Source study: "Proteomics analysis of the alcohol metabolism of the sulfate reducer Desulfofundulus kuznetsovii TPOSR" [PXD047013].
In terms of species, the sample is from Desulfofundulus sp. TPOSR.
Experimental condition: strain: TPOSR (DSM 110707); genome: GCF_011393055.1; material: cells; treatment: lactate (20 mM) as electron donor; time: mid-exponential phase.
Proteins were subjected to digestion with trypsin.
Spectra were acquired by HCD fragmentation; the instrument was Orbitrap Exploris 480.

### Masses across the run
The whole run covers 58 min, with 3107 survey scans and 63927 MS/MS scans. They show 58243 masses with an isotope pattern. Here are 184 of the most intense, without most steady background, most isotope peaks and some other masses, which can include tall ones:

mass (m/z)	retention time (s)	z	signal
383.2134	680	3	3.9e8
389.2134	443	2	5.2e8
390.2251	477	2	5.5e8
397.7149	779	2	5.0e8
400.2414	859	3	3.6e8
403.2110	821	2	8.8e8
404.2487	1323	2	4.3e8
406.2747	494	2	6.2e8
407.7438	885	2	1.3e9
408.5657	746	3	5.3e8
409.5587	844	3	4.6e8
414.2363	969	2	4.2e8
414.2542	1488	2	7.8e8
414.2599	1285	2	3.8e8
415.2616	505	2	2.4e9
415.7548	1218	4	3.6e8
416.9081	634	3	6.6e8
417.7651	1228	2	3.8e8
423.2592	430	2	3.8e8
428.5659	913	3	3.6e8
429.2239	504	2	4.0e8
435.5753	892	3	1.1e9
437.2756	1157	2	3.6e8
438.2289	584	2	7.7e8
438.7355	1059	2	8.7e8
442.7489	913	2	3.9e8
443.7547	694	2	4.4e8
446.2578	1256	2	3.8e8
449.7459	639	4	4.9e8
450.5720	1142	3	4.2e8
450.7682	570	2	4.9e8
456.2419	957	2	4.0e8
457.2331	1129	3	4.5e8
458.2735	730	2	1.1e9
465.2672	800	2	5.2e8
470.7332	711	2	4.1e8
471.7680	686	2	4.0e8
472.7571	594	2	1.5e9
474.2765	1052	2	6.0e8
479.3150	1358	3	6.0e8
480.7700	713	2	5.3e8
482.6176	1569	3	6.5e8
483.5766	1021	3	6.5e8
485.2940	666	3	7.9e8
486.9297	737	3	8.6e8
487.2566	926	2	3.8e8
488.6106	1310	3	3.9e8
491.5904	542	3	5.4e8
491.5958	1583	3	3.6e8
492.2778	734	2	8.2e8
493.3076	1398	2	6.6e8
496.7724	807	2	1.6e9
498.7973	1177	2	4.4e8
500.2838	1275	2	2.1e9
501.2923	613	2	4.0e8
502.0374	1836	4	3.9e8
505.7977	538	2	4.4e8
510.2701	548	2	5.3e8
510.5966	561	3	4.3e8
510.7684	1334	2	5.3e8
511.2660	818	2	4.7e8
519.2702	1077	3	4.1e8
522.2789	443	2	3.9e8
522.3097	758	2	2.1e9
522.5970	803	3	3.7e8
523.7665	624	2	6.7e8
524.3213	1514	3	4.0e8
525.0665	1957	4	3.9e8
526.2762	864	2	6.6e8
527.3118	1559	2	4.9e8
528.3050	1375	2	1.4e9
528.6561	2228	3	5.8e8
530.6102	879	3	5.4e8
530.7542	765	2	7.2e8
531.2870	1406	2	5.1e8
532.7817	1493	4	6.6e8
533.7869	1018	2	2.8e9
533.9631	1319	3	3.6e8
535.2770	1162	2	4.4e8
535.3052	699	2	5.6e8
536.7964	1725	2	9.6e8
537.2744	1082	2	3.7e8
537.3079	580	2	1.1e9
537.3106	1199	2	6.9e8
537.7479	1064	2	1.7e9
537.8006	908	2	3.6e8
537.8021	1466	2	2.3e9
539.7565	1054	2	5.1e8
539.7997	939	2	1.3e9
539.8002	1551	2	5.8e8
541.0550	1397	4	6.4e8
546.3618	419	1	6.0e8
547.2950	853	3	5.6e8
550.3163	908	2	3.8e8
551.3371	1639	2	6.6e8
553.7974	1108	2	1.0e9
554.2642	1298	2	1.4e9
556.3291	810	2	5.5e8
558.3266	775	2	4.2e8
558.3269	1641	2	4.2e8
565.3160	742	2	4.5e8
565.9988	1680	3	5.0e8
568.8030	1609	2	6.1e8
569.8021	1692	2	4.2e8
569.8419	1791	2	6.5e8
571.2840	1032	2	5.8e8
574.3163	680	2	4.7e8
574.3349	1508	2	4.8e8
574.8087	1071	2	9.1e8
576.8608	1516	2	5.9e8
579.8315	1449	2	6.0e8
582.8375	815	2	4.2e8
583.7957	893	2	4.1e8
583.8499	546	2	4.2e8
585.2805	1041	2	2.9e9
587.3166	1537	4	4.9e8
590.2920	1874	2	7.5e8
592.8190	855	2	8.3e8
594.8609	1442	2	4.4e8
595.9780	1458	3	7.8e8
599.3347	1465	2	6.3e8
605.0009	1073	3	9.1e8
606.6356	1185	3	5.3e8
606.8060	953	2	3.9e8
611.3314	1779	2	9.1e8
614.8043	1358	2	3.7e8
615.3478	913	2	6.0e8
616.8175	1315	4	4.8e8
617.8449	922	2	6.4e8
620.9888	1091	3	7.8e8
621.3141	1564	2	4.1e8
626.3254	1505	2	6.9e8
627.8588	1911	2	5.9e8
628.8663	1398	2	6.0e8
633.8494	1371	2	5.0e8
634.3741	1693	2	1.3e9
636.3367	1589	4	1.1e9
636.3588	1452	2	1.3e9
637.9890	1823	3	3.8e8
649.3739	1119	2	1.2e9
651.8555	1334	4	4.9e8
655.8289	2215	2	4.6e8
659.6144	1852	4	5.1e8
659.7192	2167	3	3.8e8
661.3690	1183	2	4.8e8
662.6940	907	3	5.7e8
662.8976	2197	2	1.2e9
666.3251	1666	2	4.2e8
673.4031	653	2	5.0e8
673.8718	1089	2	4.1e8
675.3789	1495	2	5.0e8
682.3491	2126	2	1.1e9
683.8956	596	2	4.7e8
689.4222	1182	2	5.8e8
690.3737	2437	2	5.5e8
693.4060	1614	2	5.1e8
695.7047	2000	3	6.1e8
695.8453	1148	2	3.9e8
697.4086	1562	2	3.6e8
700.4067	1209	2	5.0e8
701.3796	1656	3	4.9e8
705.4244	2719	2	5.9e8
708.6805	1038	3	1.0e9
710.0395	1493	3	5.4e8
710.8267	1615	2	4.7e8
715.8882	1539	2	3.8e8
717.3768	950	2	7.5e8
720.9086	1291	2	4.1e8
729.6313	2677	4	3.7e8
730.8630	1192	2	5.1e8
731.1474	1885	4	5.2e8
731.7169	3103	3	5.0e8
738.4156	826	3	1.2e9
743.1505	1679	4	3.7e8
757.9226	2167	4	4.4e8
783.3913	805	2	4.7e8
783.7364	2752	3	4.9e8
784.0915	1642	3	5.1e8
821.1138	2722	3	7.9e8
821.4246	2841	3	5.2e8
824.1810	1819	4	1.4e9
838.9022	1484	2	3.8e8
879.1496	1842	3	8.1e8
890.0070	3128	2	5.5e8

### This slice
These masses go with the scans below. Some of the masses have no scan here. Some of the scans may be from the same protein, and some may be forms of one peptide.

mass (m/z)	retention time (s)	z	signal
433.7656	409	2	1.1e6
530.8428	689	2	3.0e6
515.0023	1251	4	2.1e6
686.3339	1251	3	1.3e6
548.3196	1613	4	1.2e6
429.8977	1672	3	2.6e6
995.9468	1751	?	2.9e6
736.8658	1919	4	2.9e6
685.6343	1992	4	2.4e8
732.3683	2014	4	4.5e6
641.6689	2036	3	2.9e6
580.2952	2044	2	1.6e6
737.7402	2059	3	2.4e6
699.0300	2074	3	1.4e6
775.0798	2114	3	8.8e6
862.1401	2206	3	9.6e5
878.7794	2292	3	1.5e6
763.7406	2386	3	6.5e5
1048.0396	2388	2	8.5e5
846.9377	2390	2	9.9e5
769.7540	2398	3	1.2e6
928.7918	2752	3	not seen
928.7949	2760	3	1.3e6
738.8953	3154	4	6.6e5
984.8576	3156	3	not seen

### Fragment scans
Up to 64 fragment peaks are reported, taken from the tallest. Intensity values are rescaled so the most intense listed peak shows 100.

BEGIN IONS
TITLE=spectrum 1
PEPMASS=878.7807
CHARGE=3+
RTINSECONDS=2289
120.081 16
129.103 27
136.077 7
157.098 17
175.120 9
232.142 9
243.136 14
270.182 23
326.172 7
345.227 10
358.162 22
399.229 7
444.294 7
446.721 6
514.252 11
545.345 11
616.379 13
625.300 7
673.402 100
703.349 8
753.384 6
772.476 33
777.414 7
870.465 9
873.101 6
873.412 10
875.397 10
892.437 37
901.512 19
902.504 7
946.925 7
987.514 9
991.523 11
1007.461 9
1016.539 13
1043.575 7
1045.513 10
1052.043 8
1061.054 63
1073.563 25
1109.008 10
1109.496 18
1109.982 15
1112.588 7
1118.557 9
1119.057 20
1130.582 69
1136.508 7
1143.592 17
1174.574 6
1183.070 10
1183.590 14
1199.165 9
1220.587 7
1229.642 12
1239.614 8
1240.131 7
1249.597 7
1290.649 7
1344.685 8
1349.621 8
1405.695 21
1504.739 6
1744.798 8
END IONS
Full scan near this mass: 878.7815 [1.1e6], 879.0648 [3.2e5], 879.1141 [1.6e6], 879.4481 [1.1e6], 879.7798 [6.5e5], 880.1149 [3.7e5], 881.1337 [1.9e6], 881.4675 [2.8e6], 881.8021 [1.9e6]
Annotation: y(1) 175.120; y(2) 232.142; y(3) 345.227; y(4) 444.294; y(5) 545.345; y(6) 616.379; y(7) 673.402; y(8) 772.476; y(9) 901.512; y(10) 1016.539; y(11) 1073.563; y(12) 1130.582; y(13) 1229.642; y(14) 1344.685; y(21)++ 1061.054; y(22)++ 1118.557; y(23)++ 1183.070; y(24)++ 1239.614; b(2) 157.098; b(3) 270.182; b(4) 399.229; b(5) 514.252; b(11) 1143.592; b(12) 1290.649; b(13) 1405.695; b(13)++ 703.349; b(14) 1504.739; b(21)++ 1045.513; y(12)-H2O 1112.588; y(21)-H2O++ 1052.043; y(23)-NH3++ 1174.574; a(2) 129.103; precursor-NH3+++ 873.101; int(LE) 243.136; int(LED) 358.162; imm F 120.081; imm Y 136.077; y(22)++ 13C 1119.057
Best candidate: GVLEDPGRYGVFDVGGDEVGATVLGR (confidence 0.99)

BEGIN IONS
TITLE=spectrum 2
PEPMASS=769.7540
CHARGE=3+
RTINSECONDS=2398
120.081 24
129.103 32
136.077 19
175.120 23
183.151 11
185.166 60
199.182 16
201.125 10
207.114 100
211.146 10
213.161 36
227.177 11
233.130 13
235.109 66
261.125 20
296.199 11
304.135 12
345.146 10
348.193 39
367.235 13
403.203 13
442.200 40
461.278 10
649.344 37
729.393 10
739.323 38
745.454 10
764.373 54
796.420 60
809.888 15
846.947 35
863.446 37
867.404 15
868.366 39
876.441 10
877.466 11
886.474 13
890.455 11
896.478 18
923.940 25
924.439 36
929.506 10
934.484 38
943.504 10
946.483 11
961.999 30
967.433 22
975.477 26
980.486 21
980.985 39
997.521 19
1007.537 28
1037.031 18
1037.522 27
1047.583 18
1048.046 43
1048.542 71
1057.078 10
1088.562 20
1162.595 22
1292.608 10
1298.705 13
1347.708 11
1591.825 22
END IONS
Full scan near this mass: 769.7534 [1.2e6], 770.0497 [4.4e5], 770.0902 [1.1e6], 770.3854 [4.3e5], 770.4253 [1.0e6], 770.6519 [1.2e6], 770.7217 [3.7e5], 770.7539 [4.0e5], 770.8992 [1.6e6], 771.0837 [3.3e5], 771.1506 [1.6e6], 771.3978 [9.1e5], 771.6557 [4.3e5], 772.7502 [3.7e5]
Annotation: y(1) 175.120; y(5) 649.344; y(6) 764.373; y(7) 863.446; y(8) 934.484; y(10) 1162.595; y(12) 1347.708; y(14) 1591.825; y(14)++ 796.420; y(15)++ 846.947; y(16)++ 896.478; y(17)++ 961.999; y(18)++ 997.521; y(19)++ 1048.046; b(2) 213.161; b(3)-H2O 296.199; b(4)-H2O 367.235; a(2) 185.166; int(TAM) 304.135; int(TAMV) 403.203; imm F 120.081; y(19)++ 13C 1048.542
Best candidate: VLTAMVTPFGKDLAVDFQQAR (confidence 0.90)

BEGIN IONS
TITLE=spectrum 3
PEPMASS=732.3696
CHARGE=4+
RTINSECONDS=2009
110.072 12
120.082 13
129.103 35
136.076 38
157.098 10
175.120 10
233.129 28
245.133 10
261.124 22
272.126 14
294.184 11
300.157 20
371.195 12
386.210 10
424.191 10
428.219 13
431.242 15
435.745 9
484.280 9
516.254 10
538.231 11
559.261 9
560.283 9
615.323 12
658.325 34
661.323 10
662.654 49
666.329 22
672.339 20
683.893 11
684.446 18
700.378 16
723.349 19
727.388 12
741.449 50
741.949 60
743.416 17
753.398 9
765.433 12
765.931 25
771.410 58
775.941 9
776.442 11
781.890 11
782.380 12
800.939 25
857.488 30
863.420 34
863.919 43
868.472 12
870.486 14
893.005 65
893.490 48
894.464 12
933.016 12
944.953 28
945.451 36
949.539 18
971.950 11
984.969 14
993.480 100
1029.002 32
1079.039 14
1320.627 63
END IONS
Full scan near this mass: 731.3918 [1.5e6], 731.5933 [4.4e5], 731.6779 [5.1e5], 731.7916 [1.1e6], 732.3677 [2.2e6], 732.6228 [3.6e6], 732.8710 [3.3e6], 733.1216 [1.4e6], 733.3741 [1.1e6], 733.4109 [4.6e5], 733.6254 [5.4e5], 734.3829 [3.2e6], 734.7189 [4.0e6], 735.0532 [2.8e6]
Annotation: y(2) 294.184; y(3) 431.242; y(4) 560.283; y(5) 723.349; y(11) 1320.627; y(13)++ 781.890; y(14)++ 863.420; y(15)++ 944.953; y(16)++ 993.480; y(16)+++ 662.654; y(17)++ 1029.002; b(2) 157.098; b(4) 371.195; b(5) 428.219; b(7) 658.325; b(8) 771.410; b(9) 870.486; y(16)-NH3++ 984.969; b(8)-H2O 753.398; a(2) 129.103; a(8) 743.416; int(PY-CO) 233.129; int(ML) 245.133; int(PY) 261.124; int(GVD) 272.126; int(PYY) 424.191; int(PYYN) 538.231; int(PYYNK) 666.329; imm H 110.072; imm F 120.082; imm Y 136.076; y(14)++ 13C 863.919; y(15)++ 13C 945.451
Best candidate: VGVDGVMLVAPYYNKPSQDGLYEHFK (confidence 0.98)

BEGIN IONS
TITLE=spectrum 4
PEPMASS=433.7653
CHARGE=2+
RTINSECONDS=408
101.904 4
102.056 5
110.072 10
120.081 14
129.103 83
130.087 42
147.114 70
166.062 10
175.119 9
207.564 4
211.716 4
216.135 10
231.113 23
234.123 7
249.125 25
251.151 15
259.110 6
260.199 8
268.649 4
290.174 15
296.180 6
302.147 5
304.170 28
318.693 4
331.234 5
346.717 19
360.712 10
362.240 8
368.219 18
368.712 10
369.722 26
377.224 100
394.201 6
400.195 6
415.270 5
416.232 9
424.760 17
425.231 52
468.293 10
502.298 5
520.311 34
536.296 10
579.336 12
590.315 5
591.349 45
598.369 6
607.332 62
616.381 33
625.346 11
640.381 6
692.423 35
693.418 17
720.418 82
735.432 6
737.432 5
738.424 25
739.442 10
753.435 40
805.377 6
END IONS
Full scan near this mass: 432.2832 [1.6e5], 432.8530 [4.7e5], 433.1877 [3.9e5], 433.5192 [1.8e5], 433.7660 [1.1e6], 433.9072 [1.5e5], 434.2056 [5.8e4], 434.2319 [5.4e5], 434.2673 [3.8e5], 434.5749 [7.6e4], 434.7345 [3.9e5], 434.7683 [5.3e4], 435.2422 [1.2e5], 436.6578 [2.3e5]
Annotation: y(1) 147.114; y(2) 260.199; y(3) 331.234; y(5) 616.381; y(6) 753.435; y(6)++ 377.224; b(2) 251.151; b(4) 536.296; b(4)++ 268.649; b(5) 607.332; b(5)++ 304.170; b(6) 720.418; b(6)++ 360.712; y(1)-H2O 129.103; y(1)-NH3 130.087; y(5)-H2O 598.369; y(6)-H2O 735.432; y(6)-H2O++ 368.219; y(6)-NH3++ 368.712; a(5) 579.336; a(6) 692.423; precursor-H2O++ 424.760; imm E 102.056; imm H 110.072
Best candidate: IHREALK (confidence 0.70)

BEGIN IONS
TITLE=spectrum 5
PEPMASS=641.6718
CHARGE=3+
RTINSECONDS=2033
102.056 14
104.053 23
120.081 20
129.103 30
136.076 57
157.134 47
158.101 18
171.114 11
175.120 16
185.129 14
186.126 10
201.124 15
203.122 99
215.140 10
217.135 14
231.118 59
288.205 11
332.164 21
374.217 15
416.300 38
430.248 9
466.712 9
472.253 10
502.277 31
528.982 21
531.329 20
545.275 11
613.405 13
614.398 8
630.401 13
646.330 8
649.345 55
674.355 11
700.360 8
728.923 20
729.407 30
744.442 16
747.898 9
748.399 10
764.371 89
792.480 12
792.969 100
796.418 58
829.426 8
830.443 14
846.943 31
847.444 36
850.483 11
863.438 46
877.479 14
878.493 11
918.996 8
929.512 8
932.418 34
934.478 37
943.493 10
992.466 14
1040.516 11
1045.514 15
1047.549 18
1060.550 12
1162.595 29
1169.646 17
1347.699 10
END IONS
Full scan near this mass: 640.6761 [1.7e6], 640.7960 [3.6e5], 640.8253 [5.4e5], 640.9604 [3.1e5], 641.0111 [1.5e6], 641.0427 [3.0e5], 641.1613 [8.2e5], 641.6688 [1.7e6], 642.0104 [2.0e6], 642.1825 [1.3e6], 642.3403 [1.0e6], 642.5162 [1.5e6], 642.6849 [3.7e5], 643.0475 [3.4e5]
Relative to scan 2, this peptide measures about 384.25 Da lighter. Recurring here: scan 2's y(5), y(6), y(7), y(8), y(10), y(12), y(14)++ and y(15)++.
Annotation: y(1) 175.120; y(3) 374.217; y(4) 502.277; y(5) 649.345; y(6) 764.371; y(7) 863.438; y(8) 934.478; y(9) 1047.549; y(10) 1162.595; y(12) 1347.699; y(12)++ 674.355; y(13)++ 747.898; y(14)++ 796.418; y(15)++ 846.943; b(2) 231.118; b(3) 332.164; b(10) 1060.550; a(2) 203.122; int(LA-CO) 157.134; int(AV) 171.114; int(LA) 185.129; int(GK) 186.126; int(VT) 201.124; int(PFGK) 430.248; int(PFGKD) 545.275; imm M 104.053; imm F 120.081; y(13)++ 13C 748.399; y(15)++ 13C 847.444
Best candidate: MVTPFGKDLAVDFQQAR (confidence 0.90)

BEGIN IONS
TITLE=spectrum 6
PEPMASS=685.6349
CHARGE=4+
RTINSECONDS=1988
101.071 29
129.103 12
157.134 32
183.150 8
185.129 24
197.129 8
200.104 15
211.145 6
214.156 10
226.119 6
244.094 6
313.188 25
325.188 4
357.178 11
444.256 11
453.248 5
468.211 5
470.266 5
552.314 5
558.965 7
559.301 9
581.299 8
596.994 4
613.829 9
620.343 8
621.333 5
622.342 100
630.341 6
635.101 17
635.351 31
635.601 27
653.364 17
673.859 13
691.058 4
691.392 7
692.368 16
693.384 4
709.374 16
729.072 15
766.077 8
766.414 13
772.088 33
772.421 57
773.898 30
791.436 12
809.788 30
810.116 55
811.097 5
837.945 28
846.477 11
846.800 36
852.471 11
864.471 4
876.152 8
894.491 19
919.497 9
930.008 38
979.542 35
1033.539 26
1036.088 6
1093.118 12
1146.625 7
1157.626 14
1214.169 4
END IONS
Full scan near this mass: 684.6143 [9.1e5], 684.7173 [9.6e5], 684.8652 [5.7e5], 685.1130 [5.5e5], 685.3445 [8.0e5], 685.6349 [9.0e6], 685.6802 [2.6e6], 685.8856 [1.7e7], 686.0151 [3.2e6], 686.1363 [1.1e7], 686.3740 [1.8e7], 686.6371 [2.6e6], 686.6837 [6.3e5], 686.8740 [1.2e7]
Annotation: y(7)++ 444.256; y(11)++ 630.341; y(12)++ 673.859; y(13)++ 709.374; y(14)++ 773.898; y(15)++ 837.945; y(15)+++ 558.965; y(16)++ 894.491; y(17)++ 930.008; y(17)+++ 620.343; y(18)++ 979.542; y(18)+++ 653.364; y(19)++ 1036.088; y(19)+++ 691.058; y(20)+++ 729.072; y(21)++ 1157.626; y(21)+++ 772.088; y(22)++ 1214.169; y(22)+++ 809.788; y(23)+++ 852.471; y(24)+++ 876.152; b(2) 185.129; b(3) 313.188; y(11)-H2O++ 621.333; a(2) 157.134; int(AQ) 200.104; int(EN) 244.094; int(IEN) 357.178; int(IENI) 470.266; imm Q 101.071; y(15)+++ 13C 559.301; y(19)+++ 13C 691.392; y(21)+++ 13C 772.421; y(22)+++ 13C 810.116
Best candidate: LAQIENIVAIKEASGSLDQVSELRR (confidence 0.99)
Likely also present: GAPLNQVAETLMK/2 at m/z 686.38, with b(3) 226.119; b(5) 453.248; y(6) 692.368; y(7) 791.436; y(8) 919.497; y(9) 1033.539; y(10) 1146.625

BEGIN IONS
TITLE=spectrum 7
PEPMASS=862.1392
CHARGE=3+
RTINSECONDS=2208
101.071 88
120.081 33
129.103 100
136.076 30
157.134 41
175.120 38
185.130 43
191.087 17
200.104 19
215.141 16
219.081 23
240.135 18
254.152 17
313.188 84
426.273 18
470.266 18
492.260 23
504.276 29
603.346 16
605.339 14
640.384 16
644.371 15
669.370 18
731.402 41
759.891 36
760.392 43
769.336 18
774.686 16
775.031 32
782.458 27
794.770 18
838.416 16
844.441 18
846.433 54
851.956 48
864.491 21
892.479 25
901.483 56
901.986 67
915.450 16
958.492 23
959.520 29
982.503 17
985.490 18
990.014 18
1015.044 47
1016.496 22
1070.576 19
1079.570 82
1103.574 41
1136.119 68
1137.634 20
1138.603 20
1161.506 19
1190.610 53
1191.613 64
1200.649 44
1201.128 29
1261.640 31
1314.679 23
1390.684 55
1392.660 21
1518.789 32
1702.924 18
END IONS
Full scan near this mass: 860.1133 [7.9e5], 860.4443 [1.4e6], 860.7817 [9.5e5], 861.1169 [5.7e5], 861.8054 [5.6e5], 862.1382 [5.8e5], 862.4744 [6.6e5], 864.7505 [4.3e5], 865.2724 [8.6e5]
Annotation: y(1) 175.120; y(4) 504.276; y(5) 603.346; y(6) 731.402; y(7) 846.433; y(8) 959.520; y(10) 1103.574; y(11) 1190.610; y(12) 1261.640; y(13) 1390.684; y(14) 1518.789; y(14)++ 759.891; y(16) 1702.924; y(16)++ 851.956; y(17)++ 901.483; y(19)++ 1015.044; y(20)++ 1079.570; y(21)++ 1136.119; b(2) 185.130; b(3) 313.188; b(4) 426.273; b(6) 669.370; y(17)-H2O++ 892.479; y(20)-H2O++ 1070.576; y(22)-NH3++ 1191.613; b(8)-NH3 864.491; b(19)-NH3++ 982.503; a(2) 157.134; int(AQ) 200.104; int(IENI) 470.266; imm Q 101.071; y(14)++ 13C 760.392; y(17)++ 13C 901.986
Best candidate: LAQIENIVAIKEASGSLDQVSELR selected as M+1 (confidence 0.99)

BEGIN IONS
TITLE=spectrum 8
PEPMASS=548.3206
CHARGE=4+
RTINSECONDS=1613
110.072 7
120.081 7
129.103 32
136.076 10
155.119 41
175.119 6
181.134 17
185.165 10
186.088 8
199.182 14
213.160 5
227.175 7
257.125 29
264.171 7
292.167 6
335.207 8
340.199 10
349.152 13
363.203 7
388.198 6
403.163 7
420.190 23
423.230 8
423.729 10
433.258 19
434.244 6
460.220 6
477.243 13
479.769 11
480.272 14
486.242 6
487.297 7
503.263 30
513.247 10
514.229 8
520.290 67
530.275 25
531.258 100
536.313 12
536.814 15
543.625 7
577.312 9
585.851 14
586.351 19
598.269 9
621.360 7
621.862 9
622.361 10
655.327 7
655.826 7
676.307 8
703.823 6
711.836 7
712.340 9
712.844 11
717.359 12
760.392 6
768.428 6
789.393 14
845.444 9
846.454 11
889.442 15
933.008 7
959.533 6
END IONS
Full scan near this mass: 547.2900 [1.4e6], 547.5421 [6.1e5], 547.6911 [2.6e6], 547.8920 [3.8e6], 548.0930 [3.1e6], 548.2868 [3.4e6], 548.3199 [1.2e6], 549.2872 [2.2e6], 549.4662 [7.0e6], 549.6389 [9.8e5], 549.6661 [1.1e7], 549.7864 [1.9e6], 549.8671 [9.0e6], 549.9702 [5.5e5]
Annotation: y(14)++ 768.428; y(17)++ 933.008; b(2) 227.175; y(1)-H2O 129.103; a(2) 199.182; imm H 110.072
Best candidate: ILVDTLTAEKITILHAHSSK (confidence 0.60)
Likely also present: RPDGSYIKFDENAAVIIKDDKSPR/5 at m/z 547.69, with y(1) 175.119; y(4) 487.297; b(6) 676.307; b(7) 789.393; y(7) 845.444

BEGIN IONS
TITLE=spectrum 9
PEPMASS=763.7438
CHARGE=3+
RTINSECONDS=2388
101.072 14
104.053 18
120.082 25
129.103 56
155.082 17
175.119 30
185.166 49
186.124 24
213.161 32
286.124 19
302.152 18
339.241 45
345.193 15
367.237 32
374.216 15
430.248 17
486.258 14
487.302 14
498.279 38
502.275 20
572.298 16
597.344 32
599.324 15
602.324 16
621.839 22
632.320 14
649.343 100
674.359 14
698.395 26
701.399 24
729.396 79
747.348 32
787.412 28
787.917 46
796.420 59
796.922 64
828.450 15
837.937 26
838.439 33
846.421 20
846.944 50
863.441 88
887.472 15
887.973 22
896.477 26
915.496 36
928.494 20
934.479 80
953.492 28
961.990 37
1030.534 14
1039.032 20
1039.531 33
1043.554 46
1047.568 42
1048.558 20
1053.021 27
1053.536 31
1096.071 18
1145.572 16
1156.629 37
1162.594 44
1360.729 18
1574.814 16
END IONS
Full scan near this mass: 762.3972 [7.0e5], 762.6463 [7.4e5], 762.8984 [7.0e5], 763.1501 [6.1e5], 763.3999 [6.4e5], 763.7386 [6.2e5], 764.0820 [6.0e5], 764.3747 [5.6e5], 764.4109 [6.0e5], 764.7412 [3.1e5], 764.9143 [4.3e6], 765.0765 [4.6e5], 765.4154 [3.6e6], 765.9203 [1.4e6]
Compared with scan 2, this peptide measures about 18.03 Da lighter. Recurring here: that scan's y(5), y(7), y(8), y(10), y(14)++, y(15)++, y(16)++ and y(17)++. Shifted by that mass, divided by the ion's charge: scan 2's y(19)++ to 1039.032.
Annotation: y(1) 175.119; y(3) 374.216; y(4) 502.275; y(5) 649.343; y(7) 863.441; y(8) 934.479; y(9) 1047.568; y(10) 1162.594; y(12)++ 674.359; y(14)++ 796.420; y(15)++ 846.944; y(16)++ 896.477; y(17)++ 961.990; y(19)++ 1039.032; b(2) 213.161; b(4) 367.237; b(5) 498.279; b(6) 597.344; b(7) 698.395; b(12)++ 621.839; y(5)-NH3 632.320; y(6)-NH3 747.348; y(7)-NH3 846.421; y(9)-NH3 1030.534; y(10)-NH3 1145.572; y(14)-NH3 1574.814; y(14)-H2O++ 787.412; y(14)-NH3++ 787.917; y(15)-H2O++ 837.937; y(15)-NH3++ 838.439; y(16)-H2O++ 887.472; y(16)-NH3++ 887.973; y(17)-NH3++ 953.492; a(2) 185.166; a(4) 339.241; int(T[Dehydrated]A) 155.082; int(GK) 186.124; int(T[Dehydrated]AM) 286.124; int(AMV) 302.152; int(PFGK) 430.248; imm Q 101.072; imm M 104.053; imm F 120.082; y(14)++ 13C 796.922; y(19)++ 13C 1039.531
Best candidate: VLT[Dehydrated]AMVTPFGKDLAVDFQQAR (confidence 0.85)

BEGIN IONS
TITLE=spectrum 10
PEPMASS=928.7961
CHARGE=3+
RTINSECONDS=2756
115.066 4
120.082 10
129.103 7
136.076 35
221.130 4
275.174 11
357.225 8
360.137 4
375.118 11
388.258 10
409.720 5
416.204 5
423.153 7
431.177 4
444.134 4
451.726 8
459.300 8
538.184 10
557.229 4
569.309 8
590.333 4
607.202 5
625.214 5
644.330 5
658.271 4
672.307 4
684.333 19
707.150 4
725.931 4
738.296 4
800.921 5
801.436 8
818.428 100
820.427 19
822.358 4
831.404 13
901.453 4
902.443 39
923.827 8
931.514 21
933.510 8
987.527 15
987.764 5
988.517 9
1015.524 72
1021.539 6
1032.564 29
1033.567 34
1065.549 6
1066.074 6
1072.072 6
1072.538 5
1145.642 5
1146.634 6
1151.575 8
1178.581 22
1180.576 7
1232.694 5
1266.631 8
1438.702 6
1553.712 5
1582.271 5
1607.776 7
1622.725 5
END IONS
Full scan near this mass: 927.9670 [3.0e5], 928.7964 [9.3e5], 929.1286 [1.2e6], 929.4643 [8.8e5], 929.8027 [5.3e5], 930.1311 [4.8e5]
Annotation: y(3) 275.174; y(4) 388.258; y(5) 459.300; y(6) 590.333; y(8) 818.428; y(8)++ 409.720; y(9) 931.514; y(10) 1032.564; y(11) 1145.642; y(12) 1232.694; b(3) 357.225; b(5) 569.309; b(6) 684.333; b(7) 831.404; b(7)++ 416.204; b(8) 902.443; b(8)++ 451.726; b(9) 1015.524; b(10) 1178.581; y(1)-H2O 129.103; b(15)-NH3 1622.725; a(9) 987.527; int(SGDD) 375.118; int(YSGD) 423.153; int(DDSL) 431.177; imm F 120.082; imm Y 136.076; y(10) 13C 1033.567
Best candidate: RSLPDDFAIYSGDDSLTLPMMALGAK (confidence 0.99)

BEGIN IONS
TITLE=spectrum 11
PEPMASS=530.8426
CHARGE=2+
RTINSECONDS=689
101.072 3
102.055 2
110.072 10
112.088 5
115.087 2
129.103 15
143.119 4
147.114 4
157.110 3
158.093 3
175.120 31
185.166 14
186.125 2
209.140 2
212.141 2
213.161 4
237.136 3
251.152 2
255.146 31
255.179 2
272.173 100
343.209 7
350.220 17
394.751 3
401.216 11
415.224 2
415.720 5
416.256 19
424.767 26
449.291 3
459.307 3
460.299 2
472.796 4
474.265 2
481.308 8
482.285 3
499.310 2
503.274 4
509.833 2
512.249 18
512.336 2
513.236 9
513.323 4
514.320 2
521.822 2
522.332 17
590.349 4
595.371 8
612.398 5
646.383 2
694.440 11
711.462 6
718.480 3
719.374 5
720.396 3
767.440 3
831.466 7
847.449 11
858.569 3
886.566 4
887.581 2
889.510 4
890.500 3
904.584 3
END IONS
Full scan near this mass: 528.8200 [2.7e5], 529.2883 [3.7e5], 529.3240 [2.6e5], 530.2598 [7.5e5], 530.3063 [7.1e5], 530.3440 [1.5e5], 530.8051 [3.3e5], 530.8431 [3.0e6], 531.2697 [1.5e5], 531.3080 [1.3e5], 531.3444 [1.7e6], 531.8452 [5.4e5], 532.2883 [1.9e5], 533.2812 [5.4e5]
Annotation: y(1) 175.120; y(3) 343.209; y(4) 499.310; y(5) 612.398; y(6) 711.462; y(7)++ 424.767; y(8)++ 481.308; b(2) 213.161; b(3) 350.220; b(4) 449.291; b(6) 718.480; b(8) 886.566; y(1)-H2O 157.110; y(1)-NH3 158.093; y(4)-NH3 482.285; y(5)-NH3 595.371; y(6)-NH3 694.440; y(7)-NH3++ 416.256; y(8)-NH3++ 472.796; a(2) 185.166; a(8) 858.569; precursor-NH3++ 522.332; int(HV-CO) 209.140; int(HV) 237.136; int(LH) 251.152; imm H 110.072; imm R-NH3 112.088
Best candidate: VLHVIRPAR (confidence 0.99)

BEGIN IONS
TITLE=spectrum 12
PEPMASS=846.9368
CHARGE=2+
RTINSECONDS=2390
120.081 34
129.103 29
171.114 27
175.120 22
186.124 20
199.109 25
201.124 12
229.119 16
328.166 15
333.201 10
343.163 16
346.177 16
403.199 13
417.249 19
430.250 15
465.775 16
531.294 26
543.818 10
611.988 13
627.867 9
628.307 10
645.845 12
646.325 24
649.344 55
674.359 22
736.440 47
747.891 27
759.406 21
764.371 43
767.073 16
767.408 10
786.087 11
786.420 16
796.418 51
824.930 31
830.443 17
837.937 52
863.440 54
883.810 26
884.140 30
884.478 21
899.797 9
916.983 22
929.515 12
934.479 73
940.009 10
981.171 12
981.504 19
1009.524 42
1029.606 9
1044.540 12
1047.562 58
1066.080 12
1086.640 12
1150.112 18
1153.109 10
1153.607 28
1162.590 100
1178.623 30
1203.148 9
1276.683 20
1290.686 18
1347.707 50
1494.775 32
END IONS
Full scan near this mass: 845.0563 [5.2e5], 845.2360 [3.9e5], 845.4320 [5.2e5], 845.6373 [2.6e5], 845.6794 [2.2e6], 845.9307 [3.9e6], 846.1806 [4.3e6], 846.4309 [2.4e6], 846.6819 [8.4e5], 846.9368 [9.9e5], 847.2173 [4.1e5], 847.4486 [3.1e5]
Against scan 5, the neutral mass is about 230.13 Da lighter. The peaks in common include scan 5's y(7), y(8), y(9), y(10), y(12), y(12)++, y(13)++ and y(14)++.
Annotation: y(1) 175.120; y(5) 649.344; y(6) 764.371; y(7) 863.440; y(8) 934.479; y(9) 1047.562; y(10) 1162.590; y(11) 1290.686; y(11)++ 645.845; y(12) 1347.707; y(12)++ 674.359; y(13) 1494.775; y(13)++ 747.891; y(14)++ 796.418; b(2) 199.109; b(3) 346.177; b(4) 403.199; b(5) 531.294; b(6) 646.325; b(7) 759.406; b(8) 830.443; b(9) 929.515; b(10) 1044.540; b(3)-H2O 328.166; b(6)-H2O 628.307; a(2) 171.114; precursor-H2O++ 837.937; int(GK) 186.124; int(DL-CO) 201.124; int(DL) 229.119; int(PFGK) 430.250; imm F 120.081
Best candidate: TPFGKDLAVDFQQAR (confidence 0.90)

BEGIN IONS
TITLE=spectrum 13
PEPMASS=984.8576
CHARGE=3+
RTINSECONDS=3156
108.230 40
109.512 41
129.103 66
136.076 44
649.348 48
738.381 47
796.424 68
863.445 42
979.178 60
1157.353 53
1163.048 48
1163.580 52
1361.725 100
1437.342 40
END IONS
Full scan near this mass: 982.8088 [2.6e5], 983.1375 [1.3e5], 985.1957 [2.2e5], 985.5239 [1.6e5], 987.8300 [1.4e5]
Relative to scan 2, this peptide measures about 645.31 Da heavier. The peaks in common include scan 2's y(5), y(7) and y(14)++.
Annotation: y(5) 649.348; y(7) 863.445; y(14)++ 796.424; b(13) 1361.725; precursor-NH3+++ 979.178
Best candidate: AVDFGRVLTAMVTPFGKDLAVDFQQAR (confidence 0.60)

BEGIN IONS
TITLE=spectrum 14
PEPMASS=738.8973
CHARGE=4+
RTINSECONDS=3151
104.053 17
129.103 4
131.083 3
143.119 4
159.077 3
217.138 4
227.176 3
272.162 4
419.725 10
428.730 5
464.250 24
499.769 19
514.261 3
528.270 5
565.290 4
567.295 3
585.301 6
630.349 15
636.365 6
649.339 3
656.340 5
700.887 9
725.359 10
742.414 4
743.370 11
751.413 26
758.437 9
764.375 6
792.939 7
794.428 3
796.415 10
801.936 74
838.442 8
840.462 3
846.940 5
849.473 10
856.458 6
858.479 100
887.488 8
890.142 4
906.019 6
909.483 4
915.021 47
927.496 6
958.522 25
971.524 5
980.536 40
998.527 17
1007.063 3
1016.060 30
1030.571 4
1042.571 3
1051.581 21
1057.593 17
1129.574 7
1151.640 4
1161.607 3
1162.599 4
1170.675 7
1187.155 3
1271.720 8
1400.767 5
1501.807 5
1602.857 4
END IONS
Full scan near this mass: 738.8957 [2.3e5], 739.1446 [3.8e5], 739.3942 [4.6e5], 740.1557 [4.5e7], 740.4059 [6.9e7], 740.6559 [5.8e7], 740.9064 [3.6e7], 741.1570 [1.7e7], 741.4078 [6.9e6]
Against scan 2, this peptide measures about 645.32 Da heavier. The peaks in common include scan 2's y(5), y(6), y(10), y(14)++ and y(15)++. Moved by the same mass: that scan's b(2) to 858.479 (b(8) here).
Annotation: y(5) 649.339; y(6) 764.375; y(10) 1162.599; y(14)++ 796.415; y(15)++ 846.940; b(8) 858.479; b(10) 1030.571; b(11) 1161.607; y(15)-NH3++ 838.442; b(8)-H2O 840.462; b(15)-H2O++ 794.428; b(17)-NH3++ 887.488; a(2) 143.119; imm M 104.053
Best candidate: AVDFGRVLTAMVTPFGKDLAVDFQQAR (confidence 0.90)

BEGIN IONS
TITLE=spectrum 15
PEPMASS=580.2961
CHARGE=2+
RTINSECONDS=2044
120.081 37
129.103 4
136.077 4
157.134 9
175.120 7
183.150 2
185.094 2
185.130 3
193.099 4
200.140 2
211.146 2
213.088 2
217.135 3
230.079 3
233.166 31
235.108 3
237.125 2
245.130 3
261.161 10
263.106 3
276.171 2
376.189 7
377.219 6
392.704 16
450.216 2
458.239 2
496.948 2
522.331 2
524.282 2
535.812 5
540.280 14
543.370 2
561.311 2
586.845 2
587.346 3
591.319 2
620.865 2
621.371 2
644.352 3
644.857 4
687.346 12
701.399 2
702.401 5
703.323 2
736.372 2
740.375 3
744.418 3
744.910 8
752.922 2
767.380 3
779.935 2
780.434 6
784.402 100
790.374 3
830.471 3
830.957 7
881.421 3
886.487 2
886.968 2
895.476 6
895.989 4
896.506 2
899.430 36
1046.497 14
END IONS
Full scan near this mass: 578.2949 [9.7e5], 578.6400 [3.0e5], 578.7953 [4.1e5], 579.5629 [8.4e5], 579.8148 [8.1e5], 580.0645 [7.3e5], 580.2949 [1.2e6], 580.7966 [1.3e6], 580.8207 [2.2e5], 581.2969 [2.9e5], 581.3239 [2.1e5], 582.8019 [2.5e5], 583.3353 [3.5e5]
Annotation: y(1) 175.120; y(2) 276.171; y(3) 377.219; y(4) 540.280; y(5) 687.346; y(6) 784.402; y(6)++ 392.704; y(7) 899.430; y(7)++ 450.216; y(8) 1046.497; b(2) 261.161; b(3) 376.189; y(6)-NH3 767.380; y(7)-H2O 881.421; a(2) 233.166; int(DP-CO) 185.094; int(DP) 213.088; int(PF-CO) 217.135; int(PF) 245.130; imm F 120.081; imm Y 136.077
Best candidate: IFDPFYTTR (confidence 0.99)

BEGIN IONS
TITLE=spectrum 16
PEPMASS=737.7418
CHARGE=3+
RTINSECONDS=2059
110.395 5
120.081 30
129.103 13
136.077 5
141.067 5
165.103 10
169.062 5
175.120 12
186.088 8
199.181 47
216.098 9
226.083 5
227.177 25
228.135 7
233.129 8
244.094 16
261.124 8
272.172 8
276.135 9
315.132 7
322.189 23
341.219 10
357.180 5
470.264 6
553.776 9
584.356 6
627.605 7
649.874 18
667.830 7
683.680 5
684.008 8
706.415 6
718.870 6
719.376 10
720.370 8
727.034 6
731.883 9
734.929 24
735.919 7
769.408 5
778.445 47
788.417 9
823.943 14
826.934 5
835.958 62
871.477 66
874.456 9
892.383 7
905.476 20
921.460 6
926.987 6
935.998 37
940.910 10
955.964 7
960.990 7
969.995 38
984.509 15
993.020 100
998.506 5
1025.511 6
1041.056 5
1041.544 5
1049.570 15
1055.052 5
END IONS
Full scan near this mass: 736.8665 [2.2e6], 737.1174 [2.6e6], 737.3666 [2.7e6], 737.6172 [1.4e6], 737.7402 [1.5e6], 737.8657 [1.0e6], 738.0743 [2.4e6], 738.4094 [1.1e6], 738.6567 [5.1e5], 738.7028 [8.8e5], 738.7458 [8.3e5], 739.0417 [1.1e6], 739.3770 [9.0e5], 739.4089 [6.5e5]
Annotation: y(1) 175.120; y(11)++ 584.356; y(12)++ 649.874; y(13)++ 706.415; y(14)++ 734.929; y(15)++ 778.445; y(16)++ 835.958; y(17)++ 871.477; y(18)++ 935.998; y(19)++ 993.020; y(20)++ 1049.570; b(2) 227.177; b(3) 341.219; b(4) 470.264; b(18)++ 926.987; y(19)-NH3++ 984.509; y(20)-NH3++ 1041.056; a(2) 199.181; int(SQ) 216.098; int(NE-H2O) 226.083; int(LN) 228.135; int(NE) 244.094; int(NEA) 315.132; int(LNE) 357.180
Best candidate: ILNEADSGLMAVVASQRPLAR (confidence 0.99)

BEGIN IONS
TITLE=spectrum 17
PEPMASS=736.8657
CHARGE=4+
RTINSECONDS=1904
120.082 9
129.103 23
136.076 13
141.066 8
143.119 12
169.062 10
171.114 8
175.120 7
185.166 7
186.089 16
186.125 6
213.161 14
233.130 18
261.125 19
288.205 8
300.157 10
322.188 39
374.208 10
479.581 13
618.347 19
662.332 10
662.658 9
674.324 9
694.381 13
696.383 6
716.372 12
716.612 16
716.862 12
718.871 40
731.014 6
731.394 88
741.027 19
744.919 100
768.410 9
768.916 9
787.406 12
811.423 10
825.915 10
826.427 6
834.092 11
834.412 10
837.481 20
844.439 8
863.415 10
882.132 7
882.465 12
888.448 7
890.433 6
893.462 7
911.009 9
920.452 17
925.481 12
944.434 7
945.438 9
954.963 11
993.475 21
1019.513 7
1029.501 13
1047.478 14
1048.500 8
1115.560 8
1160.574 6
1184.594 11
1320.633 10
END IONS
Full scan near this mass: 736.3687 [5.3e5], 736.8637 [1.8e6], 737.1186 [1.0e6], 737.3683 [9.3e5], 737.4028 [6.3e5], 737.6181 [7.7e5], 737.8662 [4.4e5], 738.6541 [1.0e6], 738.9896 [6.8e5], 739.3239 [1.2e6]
Annotation: y(7) 893.462; y(11) 1320.633; y(15)++ 945.438; y(17)++ 1029.501; b(7) 674.324; b(8) 787.406; a(2) 129.103; imm F 120.082; imm Y 136.076
Best candidate: VGVDGVM[Oxidation]LVAPYYN[Deamidated]KPSQDGLYEHFK selected as M+1 (confidence 0.45) / VGVDGVM[Oxidation]LVAPYYNKPSQDGLYEHFK selected as M+2 (confidence 0.15)
A deamidated peptide is hard to tell from a heavier isotope of the unmodified one.

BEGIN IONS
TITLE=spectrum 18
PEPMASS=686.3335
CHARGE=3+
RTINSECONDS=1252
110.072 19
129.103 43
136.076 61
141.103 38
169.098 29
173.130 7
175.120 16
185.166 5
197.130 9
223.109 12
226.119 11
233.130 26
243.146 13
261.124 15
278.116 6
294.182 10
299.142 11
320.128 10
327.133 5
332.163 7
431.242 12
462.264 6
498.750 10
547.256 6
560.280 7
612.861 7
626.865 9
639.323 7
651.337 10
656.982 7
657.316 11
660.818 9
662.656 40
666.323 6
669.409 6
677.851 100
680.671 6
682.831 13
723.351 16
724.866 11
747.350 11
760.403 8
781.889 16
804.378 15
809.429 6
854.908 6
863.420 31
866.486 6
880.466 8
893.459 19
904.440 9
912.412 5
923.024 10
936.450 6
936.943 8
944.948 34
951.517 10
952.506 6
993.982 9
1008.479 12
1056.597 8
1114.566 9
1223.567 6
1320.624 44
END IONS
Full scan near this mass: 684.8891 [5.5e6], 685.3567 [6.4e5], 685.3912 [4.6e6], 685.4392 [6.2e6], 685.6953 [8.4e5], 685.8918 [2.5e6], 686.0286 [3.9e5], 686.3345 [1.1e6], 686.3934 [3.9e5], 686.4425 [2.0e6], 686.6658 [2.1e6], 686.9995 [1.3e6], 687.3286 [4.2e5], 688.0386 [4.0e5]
Relative to scan 3, the neutral mass is about 869.47 Da lighter. The peaks in common include that scan's y(3), y(4), y(5), y(11), y(13)++, y(14)++, y(15)++ and y(16)+++.
Annotation: y(2) 294.182; y(3) 431.242; y(4) 560.280; y(5) 723.351; y(7) 893.459; y(8) 1008.479; y(10) 1223.567; y(11) 1320.624; y(11)++ 660.818; y(12)++ 724.866; y(13)++ 781.889; y(14)++ 863.420; y(15)++ 944.948; y(16)+++ 662.656; b(2) 169.098; b(3) 332.163; y(1)-H2O 129.103; y(14)-NH3++ 854.908; y(15)-NH3++ 936.450; a(2) 141.103; int(PY-CO) 233.130; int(NK) 243.146; int(PY) 261.124; int(YN) 278.116; int(YY-CO) 299.142; int(YY) 327.133; int(PYYNK) 666.323; imm H 110.072; imm Y 136.076
Best candidate: APYYNKPSQDGLYEHFK (confidence 0.99)

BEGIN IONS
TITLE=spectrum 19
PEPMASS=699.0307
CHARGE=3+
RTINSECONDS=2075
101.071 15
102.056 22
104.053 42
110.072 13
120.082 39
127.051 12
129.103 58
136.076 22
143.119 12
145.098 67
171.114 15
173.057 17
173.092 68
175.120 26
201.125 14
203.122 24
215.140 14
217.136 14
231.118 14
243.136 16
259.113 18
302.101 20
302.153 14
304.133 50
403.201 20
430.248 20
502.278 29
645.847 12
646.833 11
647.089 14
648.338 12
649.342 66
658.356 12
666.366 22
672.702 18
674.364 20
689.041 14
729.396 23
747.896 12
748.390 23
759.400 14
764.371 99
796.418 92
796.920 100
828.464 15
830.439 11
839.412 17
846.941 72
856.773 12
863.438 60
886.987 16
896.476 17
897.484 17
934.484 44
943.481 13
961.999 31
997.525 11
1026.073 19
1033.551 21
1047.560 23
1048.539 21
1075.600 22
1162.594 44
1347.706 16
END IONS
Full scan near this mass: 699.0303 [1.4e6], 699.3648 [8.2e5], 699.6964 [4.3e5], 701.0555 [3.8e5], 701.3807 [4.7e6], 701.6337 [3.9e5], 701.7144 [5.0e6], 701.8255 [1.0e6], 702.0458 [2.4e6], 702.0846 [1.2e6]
Compared with scan 5, this peptide measures about 172.08 Da heavier. The peaks in common include scan 5's y(8), y(9), y(10), y(12), y(12)++, y(13)++, y(14)++ and y(15)++. Moved by the same mass: that scan's b(2) to 403.201 (b(4) here).
Annotation: y(1) 175.120; y(4) 502.278; y(5) 649.342; y(6) 764.371; y(7) 863.438; y(8) 934.484; y(9) 1047.560; y(10) 1162.594; y(11)++ 645.847; y(12) 1347.706; y(12)++ 674.364; y(13)++ 747.896; y(14)++ 796.418; y(15)++ 846.941; y(16)++ 896.476; y(17)++ 961.999; y(18)++ 997.525; b(2) 173.092; b(3) 304.133; b(4) 403.201; b(13)++ 666.366; a(2) 145.098; int(AV-CO) 143.119; int(AV) 171.114; int(VT) 201.125; int(MV-CO) 203.122; int(MV) 231.118; int(AMV) 302.153; int(PFGK) 430.248; int(PFGKDL) 658.356; imm Q 101.071; imm M 104.053; imm F 120.082; y(14)++ 13C 796.920
Best candidate: TAMVTPFGKDLAVDFQQAR (confidence 0.99)

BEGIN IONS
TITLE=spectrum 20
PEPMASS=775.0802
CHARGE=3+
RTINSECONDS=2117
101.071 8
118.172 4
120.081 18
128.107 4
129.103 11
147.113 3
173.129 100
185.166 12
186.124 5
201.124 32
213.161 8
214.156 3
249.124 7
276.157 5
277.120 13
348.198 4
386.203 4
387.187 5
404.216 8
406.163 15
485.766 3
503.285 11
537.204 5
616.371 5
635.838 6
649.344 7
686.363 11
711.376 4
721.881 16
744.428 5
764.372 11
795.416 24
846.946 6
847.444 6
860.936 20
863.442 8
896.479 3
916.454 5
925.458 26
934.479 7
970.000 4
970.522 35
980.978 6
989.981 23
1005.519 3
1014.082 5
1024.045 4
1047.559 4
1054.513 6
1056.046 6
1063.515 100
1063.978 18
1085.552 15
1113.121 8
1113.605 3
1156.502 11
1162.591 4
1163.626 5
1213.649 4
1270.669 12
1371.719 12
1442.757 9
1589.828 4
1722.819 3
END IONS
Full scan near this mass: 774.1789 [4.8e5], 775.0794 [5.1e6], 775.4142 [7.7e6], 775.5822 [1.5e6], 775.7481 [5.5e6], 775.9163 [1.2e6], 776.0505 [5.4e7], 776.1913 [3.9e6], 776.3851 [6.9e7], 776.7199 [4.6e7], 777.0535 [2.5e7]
Compared with scan 2, the neutral mass is about 15.98 Da heavier. Recurring here: scan 2's b(2), y(5), y(6), y(7), y(8), y(10), y(15)++ and y(16)++. Moved by the same mass, divided by the ion's charge: that scan's y(17)++ to 970.000, y(18)++ to 1005.519, y(19)++ to 1056.046.
Annotation: y(5) 649.344; y(6) 764.372; y(7) 863.442; y(8) 934.479; y(9) 1047.559; y(10) 1162.591; y(15)++ 846.946; y(16)++ 896.479; y(17)++ 970.000; y(18)++ 1005.519; y(19)++ 1056.046; b(2) 213.161; y(19)-CH4SO++ 1024.045; a(2) 185.166; imm Q 101.071; imm F 120.081; y(15)++ 13C 847.444
Best candidate: VLTAM[Oxidation]VTPFGKDLAVDFQQAR (confidence 0.99)
Likely also present: TVFEEMFATGKDPEQIVQEK/3 at m/z 776.05, with y(1) 147.113; b(2) 201.124; y(2) 276.157; y(3) 404.216; y(4) 503.285; y(5) 616.371; y(6) 744.428; y(8) 970.522; y(9) 1085.552; y(10) 1213.649; y(11) 1270.669; y(12) 1371.719; y(13) 1442.757; y(14) 1589.828

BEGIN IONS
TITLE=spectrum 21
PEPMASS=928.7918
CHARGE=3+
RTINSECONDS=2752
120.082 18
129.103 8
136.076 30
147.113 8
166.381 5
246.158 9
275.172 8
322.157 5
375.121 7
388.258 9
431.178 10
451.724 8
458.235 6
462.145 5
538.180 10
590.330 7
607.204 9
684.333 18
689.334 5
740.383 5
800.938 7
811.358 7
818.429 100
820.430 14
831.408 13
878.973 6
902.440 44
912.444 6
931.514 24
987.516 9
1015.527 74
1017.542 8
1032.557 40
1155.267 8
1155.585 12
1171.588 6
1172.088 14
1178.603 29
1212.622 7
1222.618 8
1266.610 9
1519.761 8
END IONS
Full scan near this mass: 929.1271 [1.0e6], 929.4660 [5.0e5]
Same precursor as scan 10 and at about the same time. Recurring here: scan 10's b(9), b(10), y(3), y(4), y(6), y(8), y(9) and y(10).
Annotation: y(1) 147.113; y(3) 275.172; y(4) 388.258; y(6) 590.330; y(8) 818.429; y(9) 931.514; y(10) 1032.557; y(15) 1519.761; b(6) 684.333; b(7) 831.408; b(8) 902.440; b(8)++ 451.724; b(9) 1015.527; b(10) 1178.603; y(1)-H2O 129.103; b(15)-H2O++ 811.358; int(DDSL) 431.178; imm F 120.082; imm Y 136.076
Best candidate: RSLPDDFAIYSGDDSLTLPMMALGAK (confidence 0.99)

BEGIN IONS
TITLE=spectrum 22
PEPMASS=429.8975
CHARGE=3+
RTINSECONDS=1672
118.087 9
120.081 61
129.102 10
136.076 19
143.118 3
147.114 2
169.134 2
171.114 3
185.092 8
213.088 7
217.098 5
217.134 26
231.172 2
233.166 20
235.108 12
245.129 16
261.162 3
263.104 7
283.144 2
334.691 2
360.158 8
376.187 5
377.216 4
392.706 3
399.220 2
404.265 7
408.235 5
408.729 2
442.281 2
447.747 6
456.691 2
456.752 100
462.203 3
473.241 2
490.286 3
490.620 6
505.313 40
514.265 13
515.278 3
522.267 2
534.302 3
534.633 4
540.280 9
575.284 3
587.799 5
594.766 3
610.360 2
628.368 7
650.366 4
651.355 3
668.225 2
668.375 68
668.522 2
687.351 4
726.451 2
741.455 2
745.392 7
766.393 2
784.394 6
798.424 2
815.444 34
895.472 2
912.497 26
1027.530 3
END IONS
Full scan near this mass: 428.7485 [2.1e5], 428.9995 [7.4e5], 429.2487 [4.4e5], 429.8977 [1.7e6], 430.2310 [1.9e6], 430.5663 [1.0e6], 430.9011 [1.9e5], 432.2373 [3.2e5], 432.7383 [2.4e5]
Against scan 15, the neutral mass is about 128.09 Da heavier. The peaks in common include that scan's b(2) and b(3). Moved by the same mass: that scan's y(2) to 404.265 (y(3) here), y(3) to 505.313 (y(4) here), y(4) to 668.375 (y(5) here), y(5) to 815.444 (y(6) here), y(6) to 912.497 (y(7) here).
Annotation: y(1) 147.114; y(3) 404.265; y(4) 505.313; y(5) 668.375; y(5)++ 334.691; y(6) 815.444; y(7) 912.497; y(7)++ 456.752; y(8) 1027.530; y(8)++ 514.265; y(9)++ 587.799; b(2) 261.162; b(3) 376.187; b(4) 473.241; y(1)-H2O 129.102; y(5)-H2O 650.366; y(5)-NH3 651.355; y(6)-NH3 798.424; y(6)-H2O++ 399.220; y(7)-NH3 895.472; y(7)-H2O++ 447.747; a(2) 233.166; int(DP-CO) 185.092; int(DP) 213.088; int(PF-CO) 217.134; int(FD-CO) 235.108; int(PF) 245.129; int(FD) 263.104; int(FDP) 360.158; int(YTTR) 522.267; int(PFYTTR) 766.393; imm F 120.081; imm Y 136.076
Best candidate: IFDPFYTTRK (confidence 0.99)

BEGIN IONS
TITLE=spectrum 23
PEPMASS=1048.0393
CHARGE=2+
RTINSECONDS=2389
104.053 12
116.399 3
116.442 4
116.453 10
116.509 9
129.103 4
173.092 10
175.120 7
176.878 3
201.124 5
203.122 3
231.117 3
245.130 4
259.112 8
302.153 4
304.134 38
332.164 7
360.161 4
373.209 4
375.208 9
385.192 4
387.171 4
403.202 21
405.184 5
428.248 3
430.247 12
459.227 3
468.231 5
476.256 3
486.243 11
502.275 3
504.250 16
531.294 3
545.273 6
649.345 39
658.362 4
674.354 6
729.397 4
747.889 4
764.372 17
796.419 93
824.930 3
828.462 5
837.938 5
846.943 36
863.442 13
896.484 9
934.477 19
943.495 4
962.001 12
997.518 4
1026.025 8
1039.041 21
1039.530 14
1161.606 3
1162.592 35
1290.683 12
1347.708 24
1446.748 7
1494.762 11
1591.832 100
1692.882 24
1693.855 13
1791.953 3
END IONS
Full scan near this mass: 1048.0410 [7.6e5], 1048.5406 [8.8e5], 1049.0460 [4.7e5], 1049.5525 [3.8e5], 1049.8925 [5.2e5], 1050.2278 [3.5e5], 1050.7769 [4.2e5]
The same neutral mass as scan 19, at another charge, but 5 min later. The peaks in common include scan 19's y(12), y(12)++, y(13)++, y(14)++, y(15)++, y(16)++, y(17)++ and y(18)++.
Annotation: y(1) 175.120; y(4) 502.275; y(5) 649.345; y(6) 764.372; y(7) 863.442; y(8) 934.477; y(10) 1162.592; y(11) 1290.683; y(12) 1347.708; y(12)++ 674.354; y(13)++ 747.889; y(14) 1591.832; y(14)++ 796.419; y(15) 1692.882; y(15)++ 846.943; y(16) 1791.953; y(16)++ 896.484; y(17)++ 962.001; y(18)++ 997.518; b(2) 173.092; b(3) 304.134; b(4) 403.202; b(5) 504.250; b(11) 1161.606; b(14) 1446.748; y(15)-H2O++ 837.938; b(4)-H2O 385.192; b(5)-H2O 486.243; a(4) 375.208; a(5) 476.256; precursor-H2O++ 1039.041; precursor-NH3++ 1039.530; int(VT) 201.124; int(MV-CO) 203.122; int(MV) 231.117; int(PF) 245.130; int(AMV) 302.153; int(MVT) 332.164; int(PFGK) 430.247; int(PFGKD) 545.273; int(PFGKDL) 658.362; imm M 104.053
Best candidate: TAMVTPFGKDLAVDFQQAR (confidence 0.99)

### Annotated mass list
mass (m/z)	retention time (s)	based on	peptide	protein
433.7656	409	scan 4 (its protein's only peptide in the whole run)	IHREALK (uncertain)	Type II toxin-antitoxin system RelE/ParE family toxin (A0A6N7IUB5), if the peptide is right (rests on one peptide)
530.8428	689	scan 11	VLHVIRPAR	Glycosyltransferase involved in cell wall bisynthesis (A0A1M6J6Q0)
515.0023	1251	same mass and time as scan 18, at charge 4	APYYNKPSQDGLYEHFK	dapA
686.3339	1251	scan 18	APYYNKPSQDGLYEHFK	dapA
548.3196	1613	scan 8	ILVDTLTAEKITILHAHSSK (uncertain)	Glycosyltransferase involved in cell wall bisynthesis (A0A1M6J6Q0), if the peptide is right
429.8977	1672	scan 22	IFDPFYTTRK	histidine kinase (A0A1M6B299)
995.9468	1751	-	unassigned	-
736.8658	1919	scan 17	VGVDGVM[Oxidation]LVAPYYN[Deamidated]KPSQDGLYEHFK selected as M+1 (only a guess)	dapA, if the peptide is right
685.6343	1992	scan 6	LAQIENIVAIKEASGSLDQVSELRR	dapA
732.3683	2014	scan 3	VGVDGVMLVAPYYNKPSQDGLYEHFK	dapA
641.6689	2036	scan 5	MVTPFGKDLAVDFQQAR	dapA
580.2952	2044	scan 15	IFDPFYTTR	histidine kinase (A0A1M6B299)
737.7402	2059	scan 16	ILNEADSGLMAVVASQRPLAR	histidine kinase (A0A1M6B299)
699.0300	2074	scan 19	TAMVTPFGKDLAVDFQQAR	dapA
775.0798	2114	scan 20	VLTAM[Oxidation]VTPFGKDLAVDFQQAR	dapA
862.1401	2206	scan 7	LAQIENIVAIKEASGSLDQVSELR selected as M+1	dapA
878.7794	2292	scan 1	GVLEDPGRYGVFDVGGDEVGATVLGR	CobQ/CobB/MinD/ParA nucleotide binding domain-containing protein (A0A1M6I797)
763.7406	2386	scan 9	VLT[Dehydrated]AMVTPFGKDLAVDFQQAR	dapA
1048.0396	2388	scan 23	TAMVTPFGKDLAVDFQQAR	dapA
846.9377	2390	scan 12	TPFGKDLAVDFQQAR	dapA
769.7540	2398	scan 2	VLTAMVTPFGKDLAVDFQQAR	dapA
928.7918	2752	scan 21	RSLPDDFAIYSGDDSLTLPMMALGAK	dapA
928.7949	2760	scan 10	RSLPDDFAIYSGDDSLTLPMMALGAK	dapA
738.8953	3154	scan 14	AVDFGRVLTAMVTPFGKDLAVDFQQAR	dapA
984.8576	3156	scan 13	AVDFGRVLTAMVTPFGKDLAVDFQQAR (uncertain)	dapA, if the peptide is right

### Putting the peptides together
- Scans 2, 3, 5, 6, 7, 9, 10, 12, 14, 18, 19, 20, 21 and 23: 10 peptides of 4-hydroxy-tetrahydrodipicolinate synthase (dapA, A0A1M6B6J5, Desulfofundulus thermosubterraneus). These scans cover residues 2-28, 98-123 and 154-203 of its 294 residues. Scans 13 and 17 may belong here too.
- Scans 15, 16 and 22: 3 peptides of histidine kinase (SAMN02745219_00278, A0A1M6B299, Desulfofundulus thermosubterraneus). These scans cover residues 141-161 and 454-463 of its 518 residues.